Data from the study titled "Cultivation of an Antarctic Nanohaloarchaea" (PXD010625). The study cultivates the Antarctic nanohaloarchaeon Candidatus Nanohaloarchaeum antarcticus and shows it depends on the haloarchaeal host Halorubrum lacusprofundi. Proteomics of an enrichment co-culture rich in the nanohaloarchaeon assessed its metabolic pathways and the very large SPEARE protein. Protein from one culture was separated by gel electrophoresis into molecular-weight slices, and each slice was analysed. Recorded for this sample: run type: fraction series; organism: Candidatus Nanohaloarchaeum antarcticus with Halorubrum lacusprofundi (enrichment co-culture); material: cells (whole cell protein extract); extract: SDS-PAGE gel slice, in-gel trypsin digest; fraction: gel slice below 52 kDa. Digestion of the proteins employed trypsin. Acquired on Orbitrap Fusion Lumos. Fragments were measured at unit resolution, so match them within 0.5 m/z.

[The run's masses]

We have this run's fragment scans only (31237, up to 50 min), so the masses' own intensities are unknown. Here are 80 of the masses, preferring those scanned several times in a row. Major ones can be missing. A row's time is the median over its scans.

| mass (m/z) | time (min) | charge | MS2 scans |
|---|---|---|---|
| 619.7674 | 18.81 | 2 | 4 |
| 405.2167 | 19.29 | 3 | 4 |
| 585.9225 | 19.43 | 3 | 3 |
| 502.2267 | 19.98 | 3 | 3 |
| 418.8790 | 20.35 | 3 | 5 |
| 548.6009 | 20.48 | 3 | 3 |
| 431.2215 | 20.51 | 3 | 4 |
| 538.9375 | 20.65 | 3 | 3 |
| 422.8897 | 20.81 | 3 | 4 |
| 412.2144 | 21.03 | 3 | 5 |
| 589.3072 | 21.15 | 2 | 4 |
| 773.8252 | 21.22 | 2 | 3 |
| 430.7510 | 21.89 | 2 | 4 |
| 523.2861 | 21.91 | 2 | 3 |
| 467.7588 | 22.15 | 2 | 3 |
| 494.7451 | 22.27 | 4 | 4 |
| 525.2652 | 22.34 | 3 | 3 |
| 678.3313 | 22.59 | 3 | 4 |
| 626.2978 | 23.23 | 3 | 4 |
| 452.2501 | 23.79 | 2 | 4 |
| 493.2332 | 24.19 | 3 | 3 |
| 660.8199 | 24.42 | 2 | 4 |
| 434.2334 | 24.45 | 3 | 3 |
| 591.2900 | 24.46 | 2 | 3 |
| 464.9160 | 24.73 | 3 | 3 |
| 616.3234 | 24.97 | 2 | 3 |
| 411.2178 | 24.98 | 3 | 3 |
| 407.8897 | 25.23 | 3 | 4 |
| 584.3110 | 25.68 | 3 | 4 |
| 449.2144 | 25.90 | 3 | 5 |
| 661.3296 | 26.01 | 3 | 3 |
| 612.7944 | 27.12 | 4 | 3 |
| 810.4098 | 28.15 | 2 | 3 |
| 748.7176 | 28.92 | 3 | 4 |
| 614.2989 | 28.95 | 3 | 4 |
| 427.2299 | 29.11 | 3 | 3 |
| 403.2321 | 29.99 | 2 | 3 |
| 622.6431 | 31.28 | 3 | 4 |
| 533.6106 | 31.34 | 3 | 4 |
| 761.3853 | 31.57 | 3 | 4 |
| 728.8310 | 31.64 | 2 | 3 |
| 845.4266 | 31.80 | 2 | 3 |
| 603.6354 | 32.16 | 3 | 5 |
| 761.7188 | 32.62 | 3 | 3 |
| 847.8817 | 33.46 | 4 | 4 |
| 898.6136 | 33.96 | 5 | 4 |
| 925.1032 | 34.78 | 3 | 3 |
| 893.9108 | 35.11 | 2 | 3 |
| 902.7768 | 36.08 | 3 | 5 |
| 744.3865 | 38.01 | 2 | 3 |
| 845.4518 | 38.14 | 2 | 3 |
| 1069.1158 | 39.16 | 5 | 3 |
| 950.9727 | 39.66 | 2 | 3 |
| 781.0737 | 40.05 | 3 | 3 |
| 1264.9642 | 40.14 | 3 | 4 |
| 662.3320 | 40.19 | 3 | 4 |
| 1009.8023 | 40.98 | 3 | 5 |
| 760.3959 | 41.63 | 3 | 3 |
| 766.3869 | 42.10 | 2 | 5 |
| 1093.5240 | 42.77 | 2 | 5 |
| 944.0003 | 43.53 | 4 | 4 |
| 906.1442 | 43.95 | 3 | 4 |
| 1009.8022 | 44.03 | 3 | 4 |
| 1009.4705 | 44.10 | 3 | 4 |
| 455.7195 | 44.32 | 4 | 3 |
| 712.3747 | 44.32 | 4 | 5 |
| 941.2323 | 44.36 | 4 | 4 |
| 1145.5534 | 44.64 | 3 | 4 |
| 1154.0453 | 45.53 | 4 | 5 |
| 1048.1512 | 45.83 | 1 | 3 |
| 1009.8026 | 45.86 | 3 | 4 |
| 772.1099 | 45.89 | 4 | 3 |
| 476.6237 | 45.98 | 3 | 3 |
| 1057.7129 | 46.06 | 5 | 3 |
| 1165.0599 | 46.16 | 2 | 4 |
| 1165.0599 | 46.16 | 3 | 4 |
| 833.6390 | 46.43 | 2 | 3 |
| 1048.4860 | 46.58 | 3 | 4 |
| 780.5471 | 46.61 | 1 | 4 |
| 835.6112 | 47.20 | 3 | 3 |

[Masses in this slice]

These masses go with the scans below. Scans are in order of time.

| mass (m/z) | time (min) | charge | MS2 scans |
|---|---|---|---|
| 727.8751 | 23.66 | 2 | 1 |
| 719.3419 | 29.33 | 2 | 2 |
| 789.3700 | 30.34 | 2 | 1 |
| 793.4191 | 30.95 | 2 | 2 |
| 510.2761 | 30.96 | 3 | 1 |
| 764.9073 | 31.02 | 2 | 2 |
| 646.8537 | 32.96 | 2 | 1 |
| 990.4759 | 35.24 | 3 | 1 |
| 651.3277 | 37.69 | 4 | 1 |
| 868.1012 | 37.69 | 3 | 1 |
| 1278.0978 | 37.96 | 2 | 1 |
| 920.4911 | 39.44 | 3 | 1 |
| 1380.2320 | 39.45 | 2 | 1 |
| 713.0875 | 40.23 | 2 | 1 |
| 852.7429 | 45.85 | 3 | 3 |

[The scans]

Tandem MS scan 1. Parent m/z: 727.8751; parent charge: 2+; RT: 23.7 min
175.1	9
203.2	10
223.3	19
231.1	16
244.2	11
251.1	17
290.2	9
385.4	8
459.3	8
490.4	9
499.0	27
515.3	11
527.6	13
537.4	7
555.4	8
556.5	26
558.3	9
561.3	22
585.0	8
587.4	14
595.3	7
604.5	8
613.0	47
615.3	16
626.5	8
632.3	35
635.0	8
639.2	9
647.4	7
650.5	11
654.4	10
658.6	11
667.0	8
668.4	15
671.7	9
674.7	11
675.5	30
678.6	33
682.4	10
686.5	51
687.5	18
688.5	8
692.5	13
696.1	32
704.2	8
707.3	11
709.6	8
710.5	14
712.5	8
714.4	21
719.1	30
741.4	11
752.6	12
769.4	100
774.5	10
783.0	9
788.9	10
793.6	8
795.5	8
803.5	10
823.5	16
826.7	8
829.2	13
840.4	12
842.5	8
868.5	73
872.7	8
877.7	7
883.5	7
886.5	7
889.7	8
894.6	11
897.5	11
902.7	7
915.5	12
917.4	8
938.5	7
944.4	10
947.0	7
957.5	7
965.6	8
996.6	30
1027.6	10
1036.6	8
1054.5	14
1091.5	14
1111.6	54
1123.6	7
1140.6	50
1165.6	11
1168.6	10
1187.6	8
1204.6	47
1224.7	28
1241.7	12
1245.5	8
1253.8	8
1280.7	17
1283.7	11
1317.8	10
Interpretation: VMIDKVHAAAEDR
How sure: very high, 99%
Interpreted peaks: 175.1 y(1), 290.2 y(2), 490.4 y(4), 561.3 y(5), 632.3 y(6), 769.4 y(7), 385.4 y(7)++, 868.5 y(8), 996.6 y(9), 499.0 y(9)++, 1111.6 y(10), 556.5 y(10)++, 1224.7 y(11), 613.0 y(11)++, 678.6 y(12)++, 231.1 b(2), 459.3 b(4), 587.4 b(5), 686.5 b(6), 823.5 b(7), 894.6 b(8), 965.6 b(9), 1036.6 b(10), 1165.6 b(11), 1280.7 b(12), 615.3 y(6)-NH3, 668.4 b(6)-H2O, 203.2 a(2), 795.5 a(7), 719.1 precursor-H2O++, 687.5 b(6) isotope

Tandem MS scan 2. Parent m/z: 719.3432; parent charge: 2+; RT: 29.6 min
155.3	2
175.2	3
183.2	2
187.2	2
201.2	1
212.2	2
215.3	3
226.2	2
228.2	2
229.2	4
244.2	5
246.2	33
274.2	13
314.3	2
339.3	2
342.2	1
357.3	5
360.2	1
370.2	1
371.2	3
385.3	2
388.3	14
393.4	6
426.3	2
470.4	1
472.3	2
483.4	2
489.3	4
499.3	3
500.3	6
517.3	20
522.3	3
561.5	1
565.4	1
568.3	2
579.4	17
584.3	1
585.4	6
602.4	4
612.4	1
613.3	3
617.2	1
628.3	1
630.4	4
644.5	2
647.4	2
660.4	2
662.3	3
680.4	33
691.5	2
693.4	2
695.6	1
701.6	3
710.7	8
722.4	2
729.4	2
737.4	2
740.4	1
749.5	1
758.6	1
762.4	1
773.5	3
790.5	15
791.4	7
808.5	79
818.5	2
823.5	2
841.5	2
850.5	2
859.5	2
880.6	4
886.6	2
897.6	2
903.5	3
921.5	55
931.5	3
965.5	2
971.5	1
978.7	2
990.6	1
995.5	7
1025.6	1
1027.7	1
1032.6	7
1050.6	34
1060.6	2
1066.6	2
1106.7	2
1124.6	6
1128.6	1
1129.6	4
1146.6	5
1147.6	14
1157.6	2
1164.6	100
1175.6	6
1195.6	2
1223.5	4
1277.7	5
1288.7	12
Interpretation: C(cam)LNEIQTGEFAR
How sure: very high, 99%
Interpreted peaks: 175.2 y(1), 393.4 y(3), 522.3 y(4), 579.4 y(5), 680.4 y(6), 808.5 y(7), 921.5 y(8), 1050.6 y(9), 1164.6 y(10), 1277.7 y(11), 274.2 b(2), 388.3 b(3), 517.3 b(4), 630.4 b(5), 229.2 y(2)-NH3, 662.3 y(6)-H2O, 790.5 y(7)-H2O, 903.5 y(8)-H2O, 1032.6 y(9)-H2O, 1146.6 y(10)-H2O, 1147.6 y(10)-NH3, 371.2 b(3)-NH3, 499.3 b(4)-H2O, 500.3 b(4)-NH3, 613.3 b(5)-NH3, 1175.6 b(10)-NH3, 489.3 a(4), 602.4 a(5), 246.2 y(2) or a(2)

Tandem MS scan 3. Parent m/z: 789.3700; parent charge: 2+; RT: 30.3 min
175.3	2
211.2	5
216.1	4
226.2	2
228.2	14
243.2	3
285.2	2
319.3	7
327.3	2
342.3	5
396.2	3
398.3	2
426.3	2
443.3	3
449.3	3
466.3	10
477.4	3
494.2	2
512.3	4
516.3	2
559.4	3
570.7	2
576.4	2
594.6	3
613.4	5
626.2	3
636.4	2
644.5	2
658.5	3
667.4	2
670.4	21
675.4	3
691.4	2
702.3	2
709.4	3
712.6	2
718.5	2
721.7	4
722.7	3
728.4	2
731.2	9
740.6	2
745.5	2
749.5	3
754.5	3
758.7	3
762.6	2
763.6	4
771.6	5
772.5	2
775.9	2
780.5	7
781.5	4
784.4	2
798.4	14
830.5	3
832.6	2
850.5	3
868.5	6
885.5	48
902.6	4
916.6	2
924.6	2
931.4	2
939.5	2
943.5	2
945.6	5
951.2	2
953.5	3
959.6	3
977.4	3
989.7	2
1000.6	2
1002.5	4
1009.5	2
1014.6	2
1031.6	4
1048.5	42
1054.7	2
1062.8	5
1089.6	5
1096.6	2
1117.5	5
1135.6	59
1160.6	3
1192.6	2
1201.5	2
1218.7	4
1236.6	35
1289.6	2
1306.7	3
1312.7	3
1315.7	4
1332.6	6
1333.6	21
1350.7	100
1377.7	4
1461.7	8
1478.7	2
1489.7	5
Interpretation: VQNTSYSQGFFGSR
How sure: very high, 99%
Interpreted peaks: 175.3 y(1), 319.3 y(3), 466.3 y(4), 613.4 y(5), 670.4 y(6), 798.4 y(7), 885.5 y(8), 1048.5 y(9), 1135.6 y(10), 1236.6 y(11), 1350.7 y(12), 1478.7 y(13), 228.2 b(2), 342.3 b(3), 443.3 b(4), 449.3 y(4)-NH3, 868.5 y(8)-NH3, 1031.6 y(9)-NH3, 1117.5 y(10)-H2O, 1218.7 y(11)-H2O, 1332.6 y(12)-H2O, 1333.6 y(12)-NH3, 1461.7 y(13)-NH3, 731.2 y(13)-H2O++, 211.2 b(2)-NH3, 426.3 b(4)-NH3, 512.3 b(5)-H2O, 675.4 b(6)-H2O

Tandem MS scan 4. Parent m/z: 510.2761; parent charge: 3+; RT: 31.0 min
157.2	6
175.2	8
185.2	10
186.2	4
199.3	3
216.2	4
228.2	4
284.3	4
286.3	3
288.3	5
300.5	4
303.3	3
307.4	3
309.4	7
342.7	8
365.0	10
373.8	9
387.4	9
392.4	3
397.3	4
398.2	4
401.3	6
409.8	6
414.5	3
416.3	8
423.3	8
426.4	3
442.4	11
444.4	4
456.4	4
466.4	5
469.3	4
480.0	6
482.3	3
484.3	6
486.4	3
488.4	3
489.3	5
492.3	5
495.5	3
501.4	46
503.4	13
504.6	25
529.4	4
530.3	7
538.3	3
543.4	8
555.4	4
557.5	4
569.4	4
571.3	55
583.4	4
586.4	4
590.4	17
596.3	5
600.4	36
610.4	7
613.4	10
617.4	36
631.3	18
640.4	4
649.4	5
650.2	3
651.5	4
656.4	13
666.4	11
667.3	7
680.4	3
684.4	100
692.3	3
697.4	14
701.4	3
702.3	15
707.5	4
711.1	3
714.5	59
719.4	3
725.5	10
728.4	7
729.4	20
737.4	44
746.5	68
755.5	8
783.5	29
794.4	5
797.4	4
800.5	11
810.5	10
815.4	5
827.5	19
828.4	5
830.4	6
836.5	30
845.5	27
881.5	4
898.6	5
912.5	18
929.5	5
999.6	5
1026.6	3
Interpretation: SQNAETALNVNVIR
How sure: very high, 99%
Interpreted peaks: 175.2 y(1), 288.3 y(2), 387.4 y(3), 501.4 y(4), 600.4 y(5), 714.5 y(6), 827.5 y(7), 898.6 y(8), 999.6 y(9), 216.2 b(2), 401.3 b(4), 530.3 b(5), 631.3 b(6), 702.3 b(7), 815.4 b(8), 929.5 b(9), 157.2 y(1)-H2O, 484.3 y(4)-NH3, 583.4 y(5)-NH3, 697.4 y(6)-NH3, 810.5 y(7)-NH3, 613.4 b(6)-H2O, 342.7 b(7)-H2O++, 797.4 b(8)-H2O, 912.5 b(9)-NH3, 504.6 precursor-H2O+++, 828.4 y(7) isotope

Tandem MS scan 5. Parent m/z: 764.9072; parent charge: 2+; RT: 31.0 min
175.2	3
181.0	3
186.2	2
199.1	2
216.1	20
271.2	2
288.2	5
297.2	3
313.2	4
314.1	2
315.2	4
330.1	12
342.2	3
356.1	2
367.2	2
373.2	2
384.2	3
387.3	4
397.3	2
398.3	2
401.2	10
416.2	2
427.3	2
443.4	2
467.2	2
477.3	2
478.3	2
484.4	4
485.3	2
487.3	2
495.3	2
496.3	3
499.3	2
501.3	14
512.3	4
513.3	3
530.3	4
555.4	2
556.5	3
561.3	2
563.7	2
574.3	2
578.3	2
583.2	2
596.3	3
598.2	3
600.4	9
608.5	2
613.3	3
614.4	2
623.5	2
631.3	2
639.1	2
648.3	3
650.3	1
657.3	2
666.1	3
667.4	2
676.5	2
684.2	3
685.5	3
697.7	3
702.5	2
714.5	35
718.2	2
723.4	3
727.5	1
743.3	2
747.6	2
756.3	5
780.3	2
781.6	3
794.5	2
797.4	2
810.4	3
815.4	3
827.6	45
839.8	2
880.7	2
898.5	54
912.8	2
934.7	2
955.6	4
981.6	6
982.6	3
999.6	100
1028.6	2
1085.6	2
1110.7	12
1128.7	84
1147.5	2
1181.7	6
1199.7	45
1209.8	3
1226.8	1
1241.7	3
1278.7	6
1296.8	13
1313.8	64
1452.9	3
The same neutral mass as scan 4, in a different charge state and at about the same time. Recurring here: that scan's y(2), y(3), y(4), y(5), y(6), y(7), y(8) and y(9).
Interpretation: SQNAETALNVNVIR
How sure: very high, 99%
Interpreted peaks: 175.2 y(1), 288.2 y(2), 387.3 y(3), 501.3 y(4), 600.4 y(5), 714.5 y(6), 827.6 y(7), 898.5 y(8), 999.6 y(9), 1128.7 y(10), 1199.7 y(11), 1313.8 y(12), 216.1 b(2), 330.1 b(3), 401.2 b(4), 530.3 b(5), 815.4 b(8), 1028.6 b(10), 1241.7 b(12), 484.4 y(4)-NH3, 810.4 y(7)-NH3, 981.6 y(9)-H2O, 1110.7 y(10)-H2O, 1181.7 y(11)-H2O, 1296.8 y(12)-NH3, 199.1 b(2)-NH3, 313.2 b(3)-NH3, 384.2 b(4)-NH3, 512.3 b(5)-H2O, 613.3 b(6)-H2O, 684.2 b(7)-H2O, 797.4 b(8)-H2O, 373.2 a(4)

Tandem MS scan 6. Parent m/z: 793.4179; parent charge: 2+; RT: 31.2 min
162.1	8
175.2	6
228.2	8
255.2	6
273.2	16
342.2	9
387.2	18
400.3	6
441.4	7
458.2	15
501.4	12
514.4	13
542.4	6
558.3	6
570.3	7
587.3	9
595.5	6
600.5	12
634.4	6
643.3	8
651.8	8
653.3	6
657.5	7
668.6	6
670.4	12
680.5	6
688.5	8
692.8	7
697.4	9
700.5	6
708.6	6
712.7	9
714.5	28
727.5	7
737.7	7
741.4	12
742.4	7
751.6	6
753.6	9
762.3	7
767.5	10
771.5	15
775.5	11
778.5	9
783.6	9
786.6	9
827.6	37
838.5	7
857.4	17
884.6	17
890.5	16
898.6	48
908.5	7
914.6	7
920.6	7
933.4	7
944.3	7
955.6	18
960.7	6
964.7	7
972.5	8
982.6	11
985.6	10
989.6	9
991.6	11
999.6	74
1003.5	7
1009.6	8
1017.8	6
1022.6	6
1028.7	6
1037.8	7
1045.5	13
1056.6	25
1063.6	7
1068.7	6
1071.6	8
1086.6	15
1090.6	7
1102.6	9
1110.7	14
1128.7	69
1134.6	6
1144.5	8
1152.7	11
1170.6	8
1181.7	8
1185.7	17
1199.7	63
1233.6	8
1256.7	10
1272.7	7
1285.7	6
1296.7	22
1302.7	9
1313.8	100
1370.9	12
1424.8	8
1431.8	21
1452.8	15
Relative to scan 4, the neutral mass is about 57.01 Da heavier. Shared peaks include that scan's y(1), y(4), y(5), y(6), y(7), y(8) and y(9). Shifted by that mass: scan 4's b(2) to 273.2, b(4) to 458.2, b(5) to 587.3.
Interpretation: (cam)-SQNAETALNVNVIR
How sure: moderate, 65%
Other candidates: something unlisted, very low, 35%
Interpreted peaks: 175.2 y(1), 501.4 y(4), 600.5 y(5), 714.5 y(6), 827.6 y(7), 898.6 y(8), 999.6 y(9), 1128.7 y(10), 1199.7 y(11), 1313.8 y(12), 657.5 y(12)++, 273.2 b(2), 458.2 b(4), 587.3 b(5), 697.4 y(6)-NH3, 982.6 y(9)-NH3, 1110.7 y(10)-H2O, 1296.7 y(12)-NH3, 1424.8 y(13)-NH3, 255.2 b(2)-H2O, 570.3 b(5)-NH3, 670.4 b(6)-H2O, 741.4 b(7)-H2O, 1068.7 b(10)-NH3, 387.2 b(3) or y(3)

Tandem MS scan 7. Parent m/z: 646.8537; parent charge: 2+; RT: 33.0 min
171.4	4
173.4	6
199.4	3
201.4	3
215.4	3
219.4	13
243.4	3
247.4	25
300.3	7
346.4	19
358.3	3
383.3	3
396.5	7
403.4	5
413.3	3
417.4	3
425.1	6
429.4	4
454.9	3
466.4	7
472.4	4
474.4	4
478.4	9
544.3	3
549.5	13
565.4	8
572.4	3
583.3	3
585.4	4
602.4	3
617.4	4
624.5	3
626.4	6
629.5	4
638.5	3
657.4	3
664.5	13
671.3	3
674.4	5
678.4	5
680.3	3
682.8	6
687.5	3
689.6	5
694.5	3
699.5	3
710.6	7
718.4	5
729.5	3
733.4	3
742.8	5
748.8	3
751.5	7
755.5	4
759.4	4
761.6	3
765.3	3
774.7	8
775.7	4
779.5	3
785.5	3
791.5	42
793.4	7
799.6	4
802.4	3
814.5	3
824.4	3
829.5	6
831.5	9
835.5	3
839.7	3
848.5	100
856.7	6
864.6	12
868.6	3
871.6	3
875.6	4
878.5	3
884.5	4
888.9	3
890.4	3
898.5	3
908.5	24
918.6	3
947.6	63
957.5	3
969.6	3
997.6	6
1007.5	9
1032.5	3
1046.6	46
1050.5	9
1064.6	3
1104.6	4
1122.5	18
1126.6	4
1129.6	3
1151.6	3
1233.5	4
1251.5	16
Interpretation: FVVVGPEVGAYR
How sure: very high, 99%
Interpreted peaks: 466.4 y(4), 565.4 y(5), 694.5 y(6), 791.5 y(7), 848.5 y(8), 947.6 y(9), 1046.6 y(10), 247.4 b(2), 346.4 b(3), 884.5 b(9), 831.5 y(8)-NH3, 219.4 a(2), 417.4 a(4), 799.6 a(8)

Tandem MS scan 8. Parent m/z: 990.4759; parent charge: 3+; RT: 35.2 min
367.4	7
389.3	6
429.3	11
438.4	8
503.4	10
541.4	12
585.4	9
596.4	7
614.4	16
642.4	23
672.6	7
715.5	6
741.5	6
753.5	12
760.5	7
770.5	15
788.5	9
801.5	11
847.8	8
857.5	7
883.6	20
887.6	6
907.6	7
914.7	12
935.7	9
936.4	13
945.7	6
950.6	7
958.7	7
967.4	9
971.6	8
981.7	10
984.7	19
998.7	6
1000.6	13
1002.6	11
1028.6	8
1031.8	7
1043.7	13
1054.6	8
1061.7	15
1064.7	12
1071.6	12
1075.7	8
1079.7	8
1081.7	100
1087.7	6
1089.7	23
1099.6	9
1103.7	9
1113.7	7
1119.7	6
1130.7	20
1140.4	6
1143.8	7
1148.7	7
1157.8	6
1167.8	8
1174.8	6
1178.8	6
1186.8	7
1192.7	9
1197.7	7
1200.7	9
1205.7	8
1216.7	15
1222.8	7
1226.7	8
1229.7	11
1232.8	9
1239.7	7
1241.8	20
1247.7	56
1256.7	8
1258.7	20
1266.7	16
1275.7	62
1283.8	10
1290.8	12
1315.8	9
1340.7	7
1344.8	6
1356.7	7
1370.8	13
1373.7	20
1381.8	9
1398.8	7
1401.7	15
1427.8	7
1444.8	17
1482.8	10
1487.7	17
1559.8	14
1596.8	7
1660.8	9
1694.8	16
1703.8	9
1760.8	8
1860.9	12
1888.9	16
Interpretation: ATSEVPRFNSWPDTDGQPTLQGFAGYK
How sure: very high, 99%
Interpreted peaks: 367.4 y(3), 438.4 y(4), 642.4 y(6), 770.5 y(7), 883.6 y(8), 1081.7 y(10), 541.4 y(10)++, 1381.8 y(13), 1482.8 y(14), 1694.8 y(16), 1241.8 y(22)++, 389.3 b(4), 741.5 b(7), 1002.6 b(9), 1089.7 b(10), 1275.7 b(11), 1487.7 b(13), 1703.8 b(15), 1760.8 b(16), 1888.9 b(17), 753.5 y(7)-NH3, 1064.7 y(10)-NH3, 1232.8 y(22)-H2O++, 1071.6 b(10)-H2O, 1258.7 b(11)-NH3, 1247.7 a(11), 1344.8 a(12), 585.4 y(5) or b(6), 1266.7 y(12) or b(23)++

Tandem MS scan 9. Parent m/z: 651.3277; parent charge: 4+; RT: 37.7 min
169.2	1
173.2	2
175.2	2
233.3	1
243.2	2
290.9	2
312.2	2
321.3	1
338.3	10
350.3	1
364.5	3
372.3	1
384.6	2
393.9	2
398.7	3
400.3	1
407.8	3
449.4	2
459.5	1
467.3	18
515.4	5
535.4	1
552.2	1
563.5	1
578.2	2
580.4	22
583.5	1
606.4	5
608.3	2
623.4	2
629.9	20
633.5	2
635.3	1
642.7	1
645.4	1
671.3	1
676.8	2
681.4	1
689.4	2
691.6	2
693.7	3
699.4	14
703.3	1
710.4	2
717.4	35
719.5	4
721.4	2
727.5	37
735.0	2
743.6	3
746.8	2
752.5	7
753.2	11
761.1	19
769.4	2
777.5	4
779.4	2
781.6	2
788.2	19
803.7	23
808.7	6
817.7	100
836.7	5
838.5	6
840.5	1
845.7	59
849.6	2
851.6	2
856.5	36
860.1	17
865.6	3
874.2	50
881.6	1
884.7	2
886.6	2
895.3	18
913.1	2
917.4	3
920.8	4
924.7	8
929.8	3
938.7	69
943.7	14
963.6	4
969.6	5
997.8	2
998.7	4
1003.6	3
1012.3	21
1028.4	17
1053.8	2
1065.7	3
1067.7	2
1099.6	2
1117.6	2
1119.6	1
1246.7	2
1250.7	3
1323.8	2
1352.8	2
Interpretation: RNEDDSPVDAPRPALIEFLEYR
How sure: very high, 99%
Interpreted peaks: 338.3 y(2), 467.3 y(3), 580.4 y(4), 727.5 y(5), 856.5 y(6), 969.6 y(7), 1250.7 y(10), 788.2 y(13)++, 845.7 y(14)++, 895.3 y(15)++, 943.7 y(16)++, 515.4 b(4), 717.4 b(6), 407.8 b(7)++, 1028.4 b(9), 1352.8 b(12), 676.8 b(12)++, 761.1 b(14)++, 817.7 b(15)++, 874.2 b(16)++, 938.7 b(17)++, 1012.3 b(18)++, 710.4 y(5)-NH3, 838.5 y(6)-H2O, 1065.7 y(8)-NH3, 699.4 b(6)-H2O, 689.4 a(6)

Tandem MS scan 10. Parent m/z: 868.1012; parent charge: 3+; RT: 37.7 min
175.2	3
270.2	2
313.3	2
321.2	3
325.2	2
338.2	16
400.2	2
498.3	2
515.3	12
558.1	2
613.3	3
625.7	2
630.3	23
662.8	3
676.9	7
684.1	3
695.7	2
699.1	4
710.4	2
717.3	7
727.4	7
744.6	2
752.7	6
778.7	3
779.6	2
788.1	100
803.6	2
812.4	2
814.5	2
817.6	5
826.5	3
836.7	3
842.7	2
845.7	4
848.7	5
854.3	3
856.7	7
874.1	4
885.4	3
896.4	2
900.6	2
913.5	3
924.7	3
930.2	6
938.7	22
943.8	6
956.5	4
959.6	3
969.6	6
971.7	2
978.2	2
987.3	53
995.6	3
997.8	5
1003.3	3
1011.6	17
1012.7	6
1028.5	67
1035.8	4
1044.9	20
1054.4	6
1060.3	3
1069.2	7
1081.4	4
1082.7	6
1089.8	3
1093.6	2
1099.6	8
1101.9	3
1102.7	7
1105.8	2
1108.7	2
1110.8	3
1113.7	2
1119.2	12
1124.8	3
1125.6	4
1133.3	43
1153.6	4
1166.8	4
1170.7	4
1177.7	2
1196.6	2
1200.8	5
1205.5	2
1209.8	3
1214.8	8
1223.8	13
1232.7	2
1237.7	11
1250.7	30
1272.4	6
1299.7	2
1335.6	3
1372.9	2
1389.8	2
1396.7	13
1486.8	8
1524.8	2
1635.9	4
The same neutral mass as scan 9, in a different charge state and at about the same time. Recurring here: that scan's b(17)++, y(2), y(5), y(7), y(10), y(13)++, y(14)++ and y(16)++.
Interpretation: RNEDDSPVDAPRPALIEFLEYR
How sure: very high, 99%
Interpreted peaks: 175.2 y(1), 338.2 y(2), 727.4 y(5), 969.6 y(7), 1082.7 y(8), 1153.6 y(9), 1250.7 y(10), 788.1 y(13)++, 845.7 y(14)++, 943.8 y(16)++, 987.3 y(17)++, 1044.9 y(18)++, 1166.8 y(20)++, 1223.8 y(21)++, 400.2 b(3), 515.3 b(4), 630.3 b(5), 717.3 b(6), 913.5 b(8), 1028.5 b(9), 1099.6 b(10), 1196.6 b(11), 676.9 b(12)++, 817.6 b(15)++, 874.1 b(16)++, 938.7 b(17)++, 1133.3 b(20)++, 321.2 y(2)-NH3, 1232.7 y(10)-H2O, 1389.8 y(11)-NH3, 1486.8 y(12)-NH3, 613.3 b(5)-NH3, 1335.6 b(12)-NH3, 1011.6 b(9)-NH3 or b(18)++, 1214.8 b(21)++ or y(21)-H2O++

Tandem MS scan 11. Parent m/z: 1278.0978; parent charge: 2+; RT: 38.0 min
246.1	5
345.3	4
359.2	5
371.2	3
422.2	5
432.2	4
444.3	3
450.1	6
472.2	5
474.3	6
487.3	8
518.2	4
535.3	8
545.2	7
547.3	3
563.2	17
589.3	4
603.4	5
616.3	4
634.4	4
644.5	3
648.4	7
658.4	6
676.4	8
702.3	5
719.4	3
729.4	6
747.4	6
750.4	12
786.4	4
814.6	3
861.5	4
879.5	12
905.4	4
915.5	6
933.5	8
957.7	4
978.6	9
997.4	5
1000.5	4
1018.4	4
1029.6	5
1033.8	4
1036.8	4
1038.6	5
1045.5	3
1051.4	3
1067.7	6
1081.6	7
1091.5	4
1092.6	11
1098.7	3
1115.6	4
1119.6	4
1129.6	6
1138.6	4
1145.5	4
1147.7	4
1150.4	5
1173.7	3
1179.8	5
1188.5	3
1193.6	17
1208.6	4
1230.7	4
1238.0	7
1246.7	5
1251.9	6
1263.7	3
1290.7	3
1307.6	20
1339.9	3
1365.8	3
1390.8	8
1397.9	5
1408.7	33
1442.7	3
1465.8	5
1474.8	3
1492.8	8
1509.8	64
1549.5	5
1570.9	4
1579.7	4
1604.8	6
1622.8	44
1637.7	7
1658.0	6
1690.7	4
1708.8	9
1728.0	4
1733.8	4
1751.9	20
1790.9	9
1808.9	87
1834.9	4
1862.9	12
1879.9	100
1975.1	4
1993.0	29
Interpretation: TGMC(cam)LIAGEITTNTNVEFEEVAR
How sure: high, 90%
Interpreted peaks: 246.1 y(2), 345.3 y(3), 474.3 y(4), 603.4 y(5), 750.4 y(6), 879.5 y(7), 978.6 y(8), 1092.6 y(9), 1193.6 y(10), 1307.6 y(11), 1408.7 y(12), 1509.8 y(13), 1622.8 y(14), 1751.9 y(15), 1808.9 y(16), 1879.9 y(17), 1993.0 y(18), 450.1 b(4), 563.2 b(5), 676.4 b(6), 747.4 b(7), 933.5 b(9), 1147.7 b(11), 861.5 y(7)-H2O, 1290.7 y(11)-NH3, 1492.8 y(13)-NH3, 1604.8 y(14)-H2O, 1733.8 y(15)-H2O, 1790.9 y(16)-H2O, 1862.9 y(17)-NH3, 1975.1 y(18)-H2O, 432.2 b(4)-H2O, 545.2 b(5)-H2O, 658.4 b(6)-H2O, 729.4 b(7)-H2O, 786.4 b(8)-H2O, 915.5 b(9)-H2O, 1129.6 b(11)-H2O, 1230.7 b(12)-H2O, 422.2 a(4), 535.3 a(5), 648.4 a(6), 719.4 a(7), 905.4 a(9)

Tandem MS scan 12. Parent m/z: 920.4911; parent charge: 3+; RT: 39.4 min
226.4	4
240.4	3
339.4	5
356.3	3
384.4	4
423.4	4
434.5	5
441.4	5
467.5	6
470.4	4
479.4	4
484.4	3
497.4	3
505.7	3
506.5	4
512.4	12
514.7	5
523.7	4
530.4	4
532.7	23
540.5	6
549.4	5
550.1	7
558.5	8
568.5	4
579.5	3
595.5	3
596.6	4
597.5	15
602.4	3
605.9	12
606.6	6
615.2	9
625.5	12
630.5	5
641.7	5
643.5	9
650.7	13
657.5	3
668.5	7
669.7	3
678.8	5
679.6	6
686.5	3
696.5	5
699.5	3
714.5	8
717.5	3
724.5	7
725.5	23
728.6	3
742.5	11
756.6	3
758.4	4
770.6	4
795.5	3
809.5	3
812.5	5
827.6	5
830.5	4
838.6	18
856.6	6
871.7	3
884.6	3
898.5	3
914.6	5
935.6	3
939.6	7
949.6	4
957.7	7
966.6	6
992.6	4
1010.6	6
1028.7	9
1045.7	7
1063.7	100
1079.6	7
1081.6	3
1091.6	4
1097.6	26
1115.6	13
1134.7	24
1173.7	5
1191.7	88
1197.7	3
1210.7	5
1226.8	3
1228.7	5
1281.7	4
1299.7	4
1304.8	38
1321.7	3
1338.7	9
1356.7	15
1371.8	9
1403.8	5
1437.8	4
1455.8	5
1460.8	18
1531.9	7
Interpretation: EQGSGAIVNTASLAGVIGAPQLGAYSLSK
How sure: very high, 99%
Interpreted peaks: 597.5 y(5), 668.5 y(6), 725.5 y(7), 838.6 y(8), 966.6 y(9), 1063.7 y(10), 532.7 y(10)++, 1134.7 y(11), 1191.7 y(12), 1304.8 y(13), 1403.8 y(14), 1460.8 y(15), 1531.9 y(16), 530.4 b(6), 643.5 b(7), 742.5 b(8), 856.6 b(9), 957.7 b(10), 1028.7 b(11), 1115.6 b(12), 558.5 b(12)++, 1228.7 b(13), 1299.7 b(14), 650.7 b(14)++, 1356.7 b(15), 1455.8 b(16), 579.5 y(5)-H2O, 949.6 y(9)-NH3, 1045.7 y(10)-H2O, 1173.7 y(12)-H2O, 512.4 b(6)-H2O, 625.5 b(7)-H2O, 724.5 b(8)-H2O, 939.6 b(10)-H2O, 1010.6 b(11)-H2O, 1097.6 b(12)-H2O, 1210.7 b(13)-H2O, 1338.7 b(15)-H2O, 669.7 y(6) isotope

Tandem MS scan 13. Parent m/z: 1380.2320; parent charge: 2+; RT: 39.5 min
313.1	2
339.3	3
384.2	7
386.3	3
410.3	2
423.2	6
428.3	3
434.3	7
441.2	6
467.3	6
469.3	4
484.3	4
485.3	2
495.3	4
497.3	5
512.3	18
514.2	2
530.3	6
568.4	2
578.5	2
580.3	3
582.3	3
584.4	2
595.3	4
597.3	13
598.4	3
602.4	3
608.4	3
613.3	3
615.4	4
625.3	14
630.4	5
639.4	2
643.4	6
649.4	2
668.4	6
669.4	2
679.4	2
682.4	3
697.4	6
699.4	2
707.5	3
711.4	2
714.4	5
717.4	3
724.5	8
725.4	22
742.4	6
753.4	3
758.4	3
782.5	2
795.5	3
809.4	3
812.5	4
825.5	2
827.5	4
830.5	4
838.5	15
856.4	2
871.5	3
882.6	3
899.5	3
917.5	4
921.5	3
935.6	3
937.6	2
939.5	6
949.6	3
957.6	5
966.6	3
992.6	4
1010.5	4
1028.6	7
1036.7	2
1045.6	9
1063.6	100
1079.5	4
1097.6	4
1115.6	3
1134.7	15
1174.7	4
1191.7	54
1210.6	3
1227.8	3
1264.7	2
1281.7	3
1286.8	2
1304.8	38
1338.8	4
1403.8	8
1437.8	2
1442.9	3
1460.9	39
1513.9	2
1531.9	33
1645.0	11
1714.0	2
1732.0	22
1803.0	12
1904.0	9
Same neutral mass as scan 12, at another charge and at about the same time. Shared peaks include that scan's y(9), y(10), y(11), y(12), y(13), y(14), y(15) and y(16).
Interpretation: EQGSGAIVNTASLAGVIGAPQLGAYSLSK
How sure: very high, 99%
Interpreted peaks: 434.3 y(4), 597.3 y(5), 668.4 y(6), 725.4 y(7), 838.5 y(8), 966.6 y(9), 1063.6 y(10), 1134.7 y(11), 1191.7 y(12), 1304.8 y(13), 1403.8 y(14), 1460.9 y(15), 1531.9 y(16), 1645.0 y(17), 1732.0 y(18), 1803.0 y(19), 530.3 b(6), 643.4 b(7), 742.4 b(8), 856.4 b(9), 957.6 b(10), 1028.6 b(11), 580.3 y(5)-NH3, 707.5 y(7)-H2O, 949.6 y(9)-NH3, 1045.6 y(10)-H2O, 1174.7 y(12)-NH3, 1286.8 y(13)-H2O, 1442.9 y(15)-H2O, 1513.9 y(16)-H2O, 1714.0 y(18)-H2O, 384.2 b(4)-H2O, 441.2 b(5)-H2O, 512.3 b(6)-H2O, 625.3 b(7)-H2O, 724.5 b(8)-H2O, 939.5 b(10)-H2O, 1010.5 b(11)-H2O, 1097.6 b(12)-H2O, 1210.6 b(13)-H2O, 1281.7 b(14)-H2O, 1338.8 b(15)-H2O, 1437.8 b(16)-H2O, 615.4 a(7), 714.4 a(8), 1904.0 y(20) or b(21)-H2O, 598.4 y(5) isotope, 669.4 y(6) isotope

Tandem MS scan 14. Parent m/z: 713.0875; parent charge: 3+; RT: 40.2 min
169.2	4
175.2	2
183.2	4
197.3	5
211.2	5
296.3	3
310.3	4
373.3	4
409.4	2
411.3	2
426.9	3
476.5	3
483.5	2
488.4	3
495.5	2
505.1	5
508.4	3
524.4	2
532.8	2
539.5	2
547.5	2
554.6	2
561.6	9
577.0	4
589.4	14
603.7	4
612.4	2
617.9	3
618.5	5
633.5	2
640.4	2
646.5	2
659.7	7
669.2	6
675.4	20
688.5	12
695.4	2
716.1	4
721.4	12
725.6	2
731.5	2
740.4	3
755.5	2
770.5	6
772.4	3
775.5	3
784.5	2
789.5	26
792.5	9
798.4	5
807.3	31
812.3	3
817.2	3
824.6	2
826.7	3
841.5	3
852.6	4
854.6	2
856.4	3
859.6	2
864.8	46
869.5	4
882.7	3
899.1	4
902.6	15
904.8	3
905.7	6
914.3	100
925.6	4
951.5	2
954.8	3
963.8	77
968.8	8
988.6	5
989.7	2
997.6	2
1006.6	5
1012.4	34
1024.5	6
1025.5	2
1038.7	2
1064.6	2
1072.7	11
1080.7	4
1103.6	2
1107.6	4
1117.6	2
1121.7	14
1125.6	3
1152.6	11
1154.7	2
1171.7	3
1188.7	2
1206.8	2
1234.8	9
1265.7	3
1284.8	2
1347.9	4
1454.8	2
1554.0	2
Interpretation: LPVVDGDRLVGILTVTDVVR at M+1
How sure: very high, 99%
Interpreted peaks: 175.2 y(1), 373.3 y(3), 488.4 y(4), 589.4 y(5), 688.5 y(6), 789.5 y(7), 902.6 y(8), 508.4 y(9)++, 1072.7 y(10), 1171.7 y(11), 1284.8 y(12), 721.4 y(13)++, 807.3 y(15)++, 864.8 y(16)++, 914.3 y(17)++, 963.8 y(18)++, 1012.4 y(19)++, 675.4 y(19)+++, 211.2 b(2), 310.3 b(3), 409.4 b(4), 524.4 b(5), 852.6 b(8), 1064.6 b(10), 1121.7 b(11), 561.6 b(11)++, 1234.8 b(12), 1347.9 b(13), 882.7 b(17)++, 183.2 a(2)

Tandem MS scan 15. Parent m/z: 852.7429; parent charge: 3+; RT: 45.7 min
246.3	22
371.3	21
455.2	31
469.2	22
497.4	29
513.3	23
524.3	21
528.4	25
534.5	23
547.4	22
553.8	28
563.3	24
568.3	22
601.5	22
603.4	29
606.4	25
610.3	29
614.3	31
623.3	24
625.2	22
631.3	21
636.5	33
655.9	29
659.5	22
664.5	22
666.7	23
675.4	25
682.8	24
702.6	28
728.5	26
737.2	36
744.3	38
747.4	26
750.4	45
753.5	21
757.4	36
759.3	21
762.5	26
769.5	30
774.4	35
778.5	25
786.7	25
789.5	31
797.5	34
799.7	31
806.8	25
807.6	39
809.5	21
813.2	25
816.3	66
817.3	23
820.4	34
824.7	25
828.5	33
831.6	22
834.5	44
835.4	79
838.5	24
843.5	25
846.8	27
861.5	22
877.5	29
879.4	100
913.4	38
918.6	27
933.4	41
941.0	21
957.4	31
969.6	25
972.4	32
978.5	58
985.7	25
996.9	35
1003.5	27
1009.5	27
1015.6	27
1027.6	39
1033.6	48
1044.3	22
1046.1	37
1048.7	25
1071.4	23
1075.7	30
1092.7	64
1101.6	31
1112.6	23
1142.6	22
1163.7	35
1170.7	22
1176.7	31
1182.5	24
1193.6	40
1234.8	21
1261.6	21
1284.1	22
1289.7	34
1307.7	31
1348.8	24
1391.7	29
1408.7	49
Interpretation: TGMC(cam)LIAGEITTNTNVEFEEVAR at M+1
How sure: very high, 99%
Interpreted peaks: 246.3 y(2), 603.4 y(5), 750.4 y(6), 879.4 y(7), 978.5 y(8), 1092.7 y(9), 1193.6 y(10), 1307.7 y(11), 1408.7 y(12), 996.9 y(18)++, 563.3 b(5), 747.4 b(7), 933.4 b(9), 789.5 b(15)++, 1391.7 y(12)-NH3, 846.8 precursor-H2O+++

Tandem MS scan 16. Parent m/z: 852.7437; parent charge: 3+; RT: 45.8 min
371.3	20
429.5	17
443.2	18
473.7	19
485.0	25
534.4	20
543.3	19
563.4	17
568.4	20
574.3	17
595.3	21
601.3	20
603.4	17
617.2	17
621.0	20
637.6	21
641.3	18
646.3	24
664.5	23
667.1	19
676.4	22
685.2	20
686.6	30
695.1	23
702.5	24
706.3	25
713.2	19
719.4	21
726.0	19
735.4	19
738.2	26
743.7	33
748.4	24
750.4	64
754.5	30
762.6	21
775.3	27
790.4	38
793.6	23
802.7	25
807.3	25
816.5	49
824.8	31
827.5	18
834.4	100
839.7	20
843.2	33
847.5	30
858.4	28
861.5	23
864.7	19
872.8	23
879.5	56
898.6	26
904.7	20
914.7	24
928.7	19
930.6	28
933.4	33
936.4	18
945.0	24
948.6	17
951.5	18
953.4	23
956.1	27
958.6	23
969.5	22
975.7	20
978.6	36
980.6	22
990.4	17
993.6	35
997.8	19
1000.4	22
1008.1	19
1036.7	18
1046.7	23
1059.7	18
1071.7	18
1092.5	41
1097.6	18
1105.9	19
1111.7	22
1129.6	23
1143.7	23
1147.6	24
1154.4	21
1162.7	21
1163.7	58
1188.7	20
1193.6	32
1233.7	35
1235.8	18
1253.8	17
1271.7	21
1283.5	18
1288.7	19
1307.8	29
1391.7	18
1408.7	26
Interpretation: TGMC(cam)LIAGEITTNTNVEFEEVAR at M+1
How sure: very high, 99%
Interpreted peaks: 603.4 y(5), 750.4 y(6), 879.5 y(7), 978.6 y(8), 1092.5 y(9), 1193.6 y(10), 1307.8 y(11), 1408.7 y(12), 676.4 b(6), 933.4 b(9), 1147.6 b(11), 574.3 b(11)++, 1129.6 b(11)-H2O, 719.4 a(7)

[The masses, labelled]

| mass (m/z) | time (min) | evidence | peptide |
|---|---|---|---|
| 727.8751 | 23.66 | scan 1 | VMIDKVHAAAEDR |
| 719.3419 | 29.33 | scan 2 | C(cam)LNEIQTGEFAR |
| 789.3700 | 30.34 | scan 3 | VQNTSYSQGFFGSR |
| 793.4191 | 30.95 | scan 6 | (cam)-SQNAETALNVNVIR (uncertain) |
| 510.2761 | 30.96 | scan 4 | SQNAETALNVNVIR |
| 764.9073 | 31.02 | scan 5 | SQNAETALNVNVIR |
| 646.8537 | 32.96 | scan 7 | FVVVGPEVGAYR |
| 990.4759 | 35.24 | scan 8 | ATSEVPRFNSWPDTDGQPTLQGFAGYK |
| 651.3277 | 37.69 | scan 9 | RNEDDSPVDAPRPALIEFLEYR |
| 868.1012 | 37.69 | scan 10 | RNEDDSPVDAPRPALIEFLEYR |
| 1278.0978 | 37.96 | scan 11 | TGMC(cam)LIAGEITTNTNVEFEEVAR |
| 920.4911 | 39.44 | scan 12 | EQGSGAIVNTASLAGVIGAPQLGAYSLSK |
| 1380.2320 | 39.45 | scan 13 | EQGSGAIVNTASLAGVIGAPQLGAYSLSK |
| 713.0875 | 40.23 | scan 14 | LPVVDGDRLVGILTVTDVVR at M+1 |
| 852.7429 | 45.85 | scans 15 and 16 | TGMC(cam)LIAGEITTNTNVEFEEVAR at M+1 |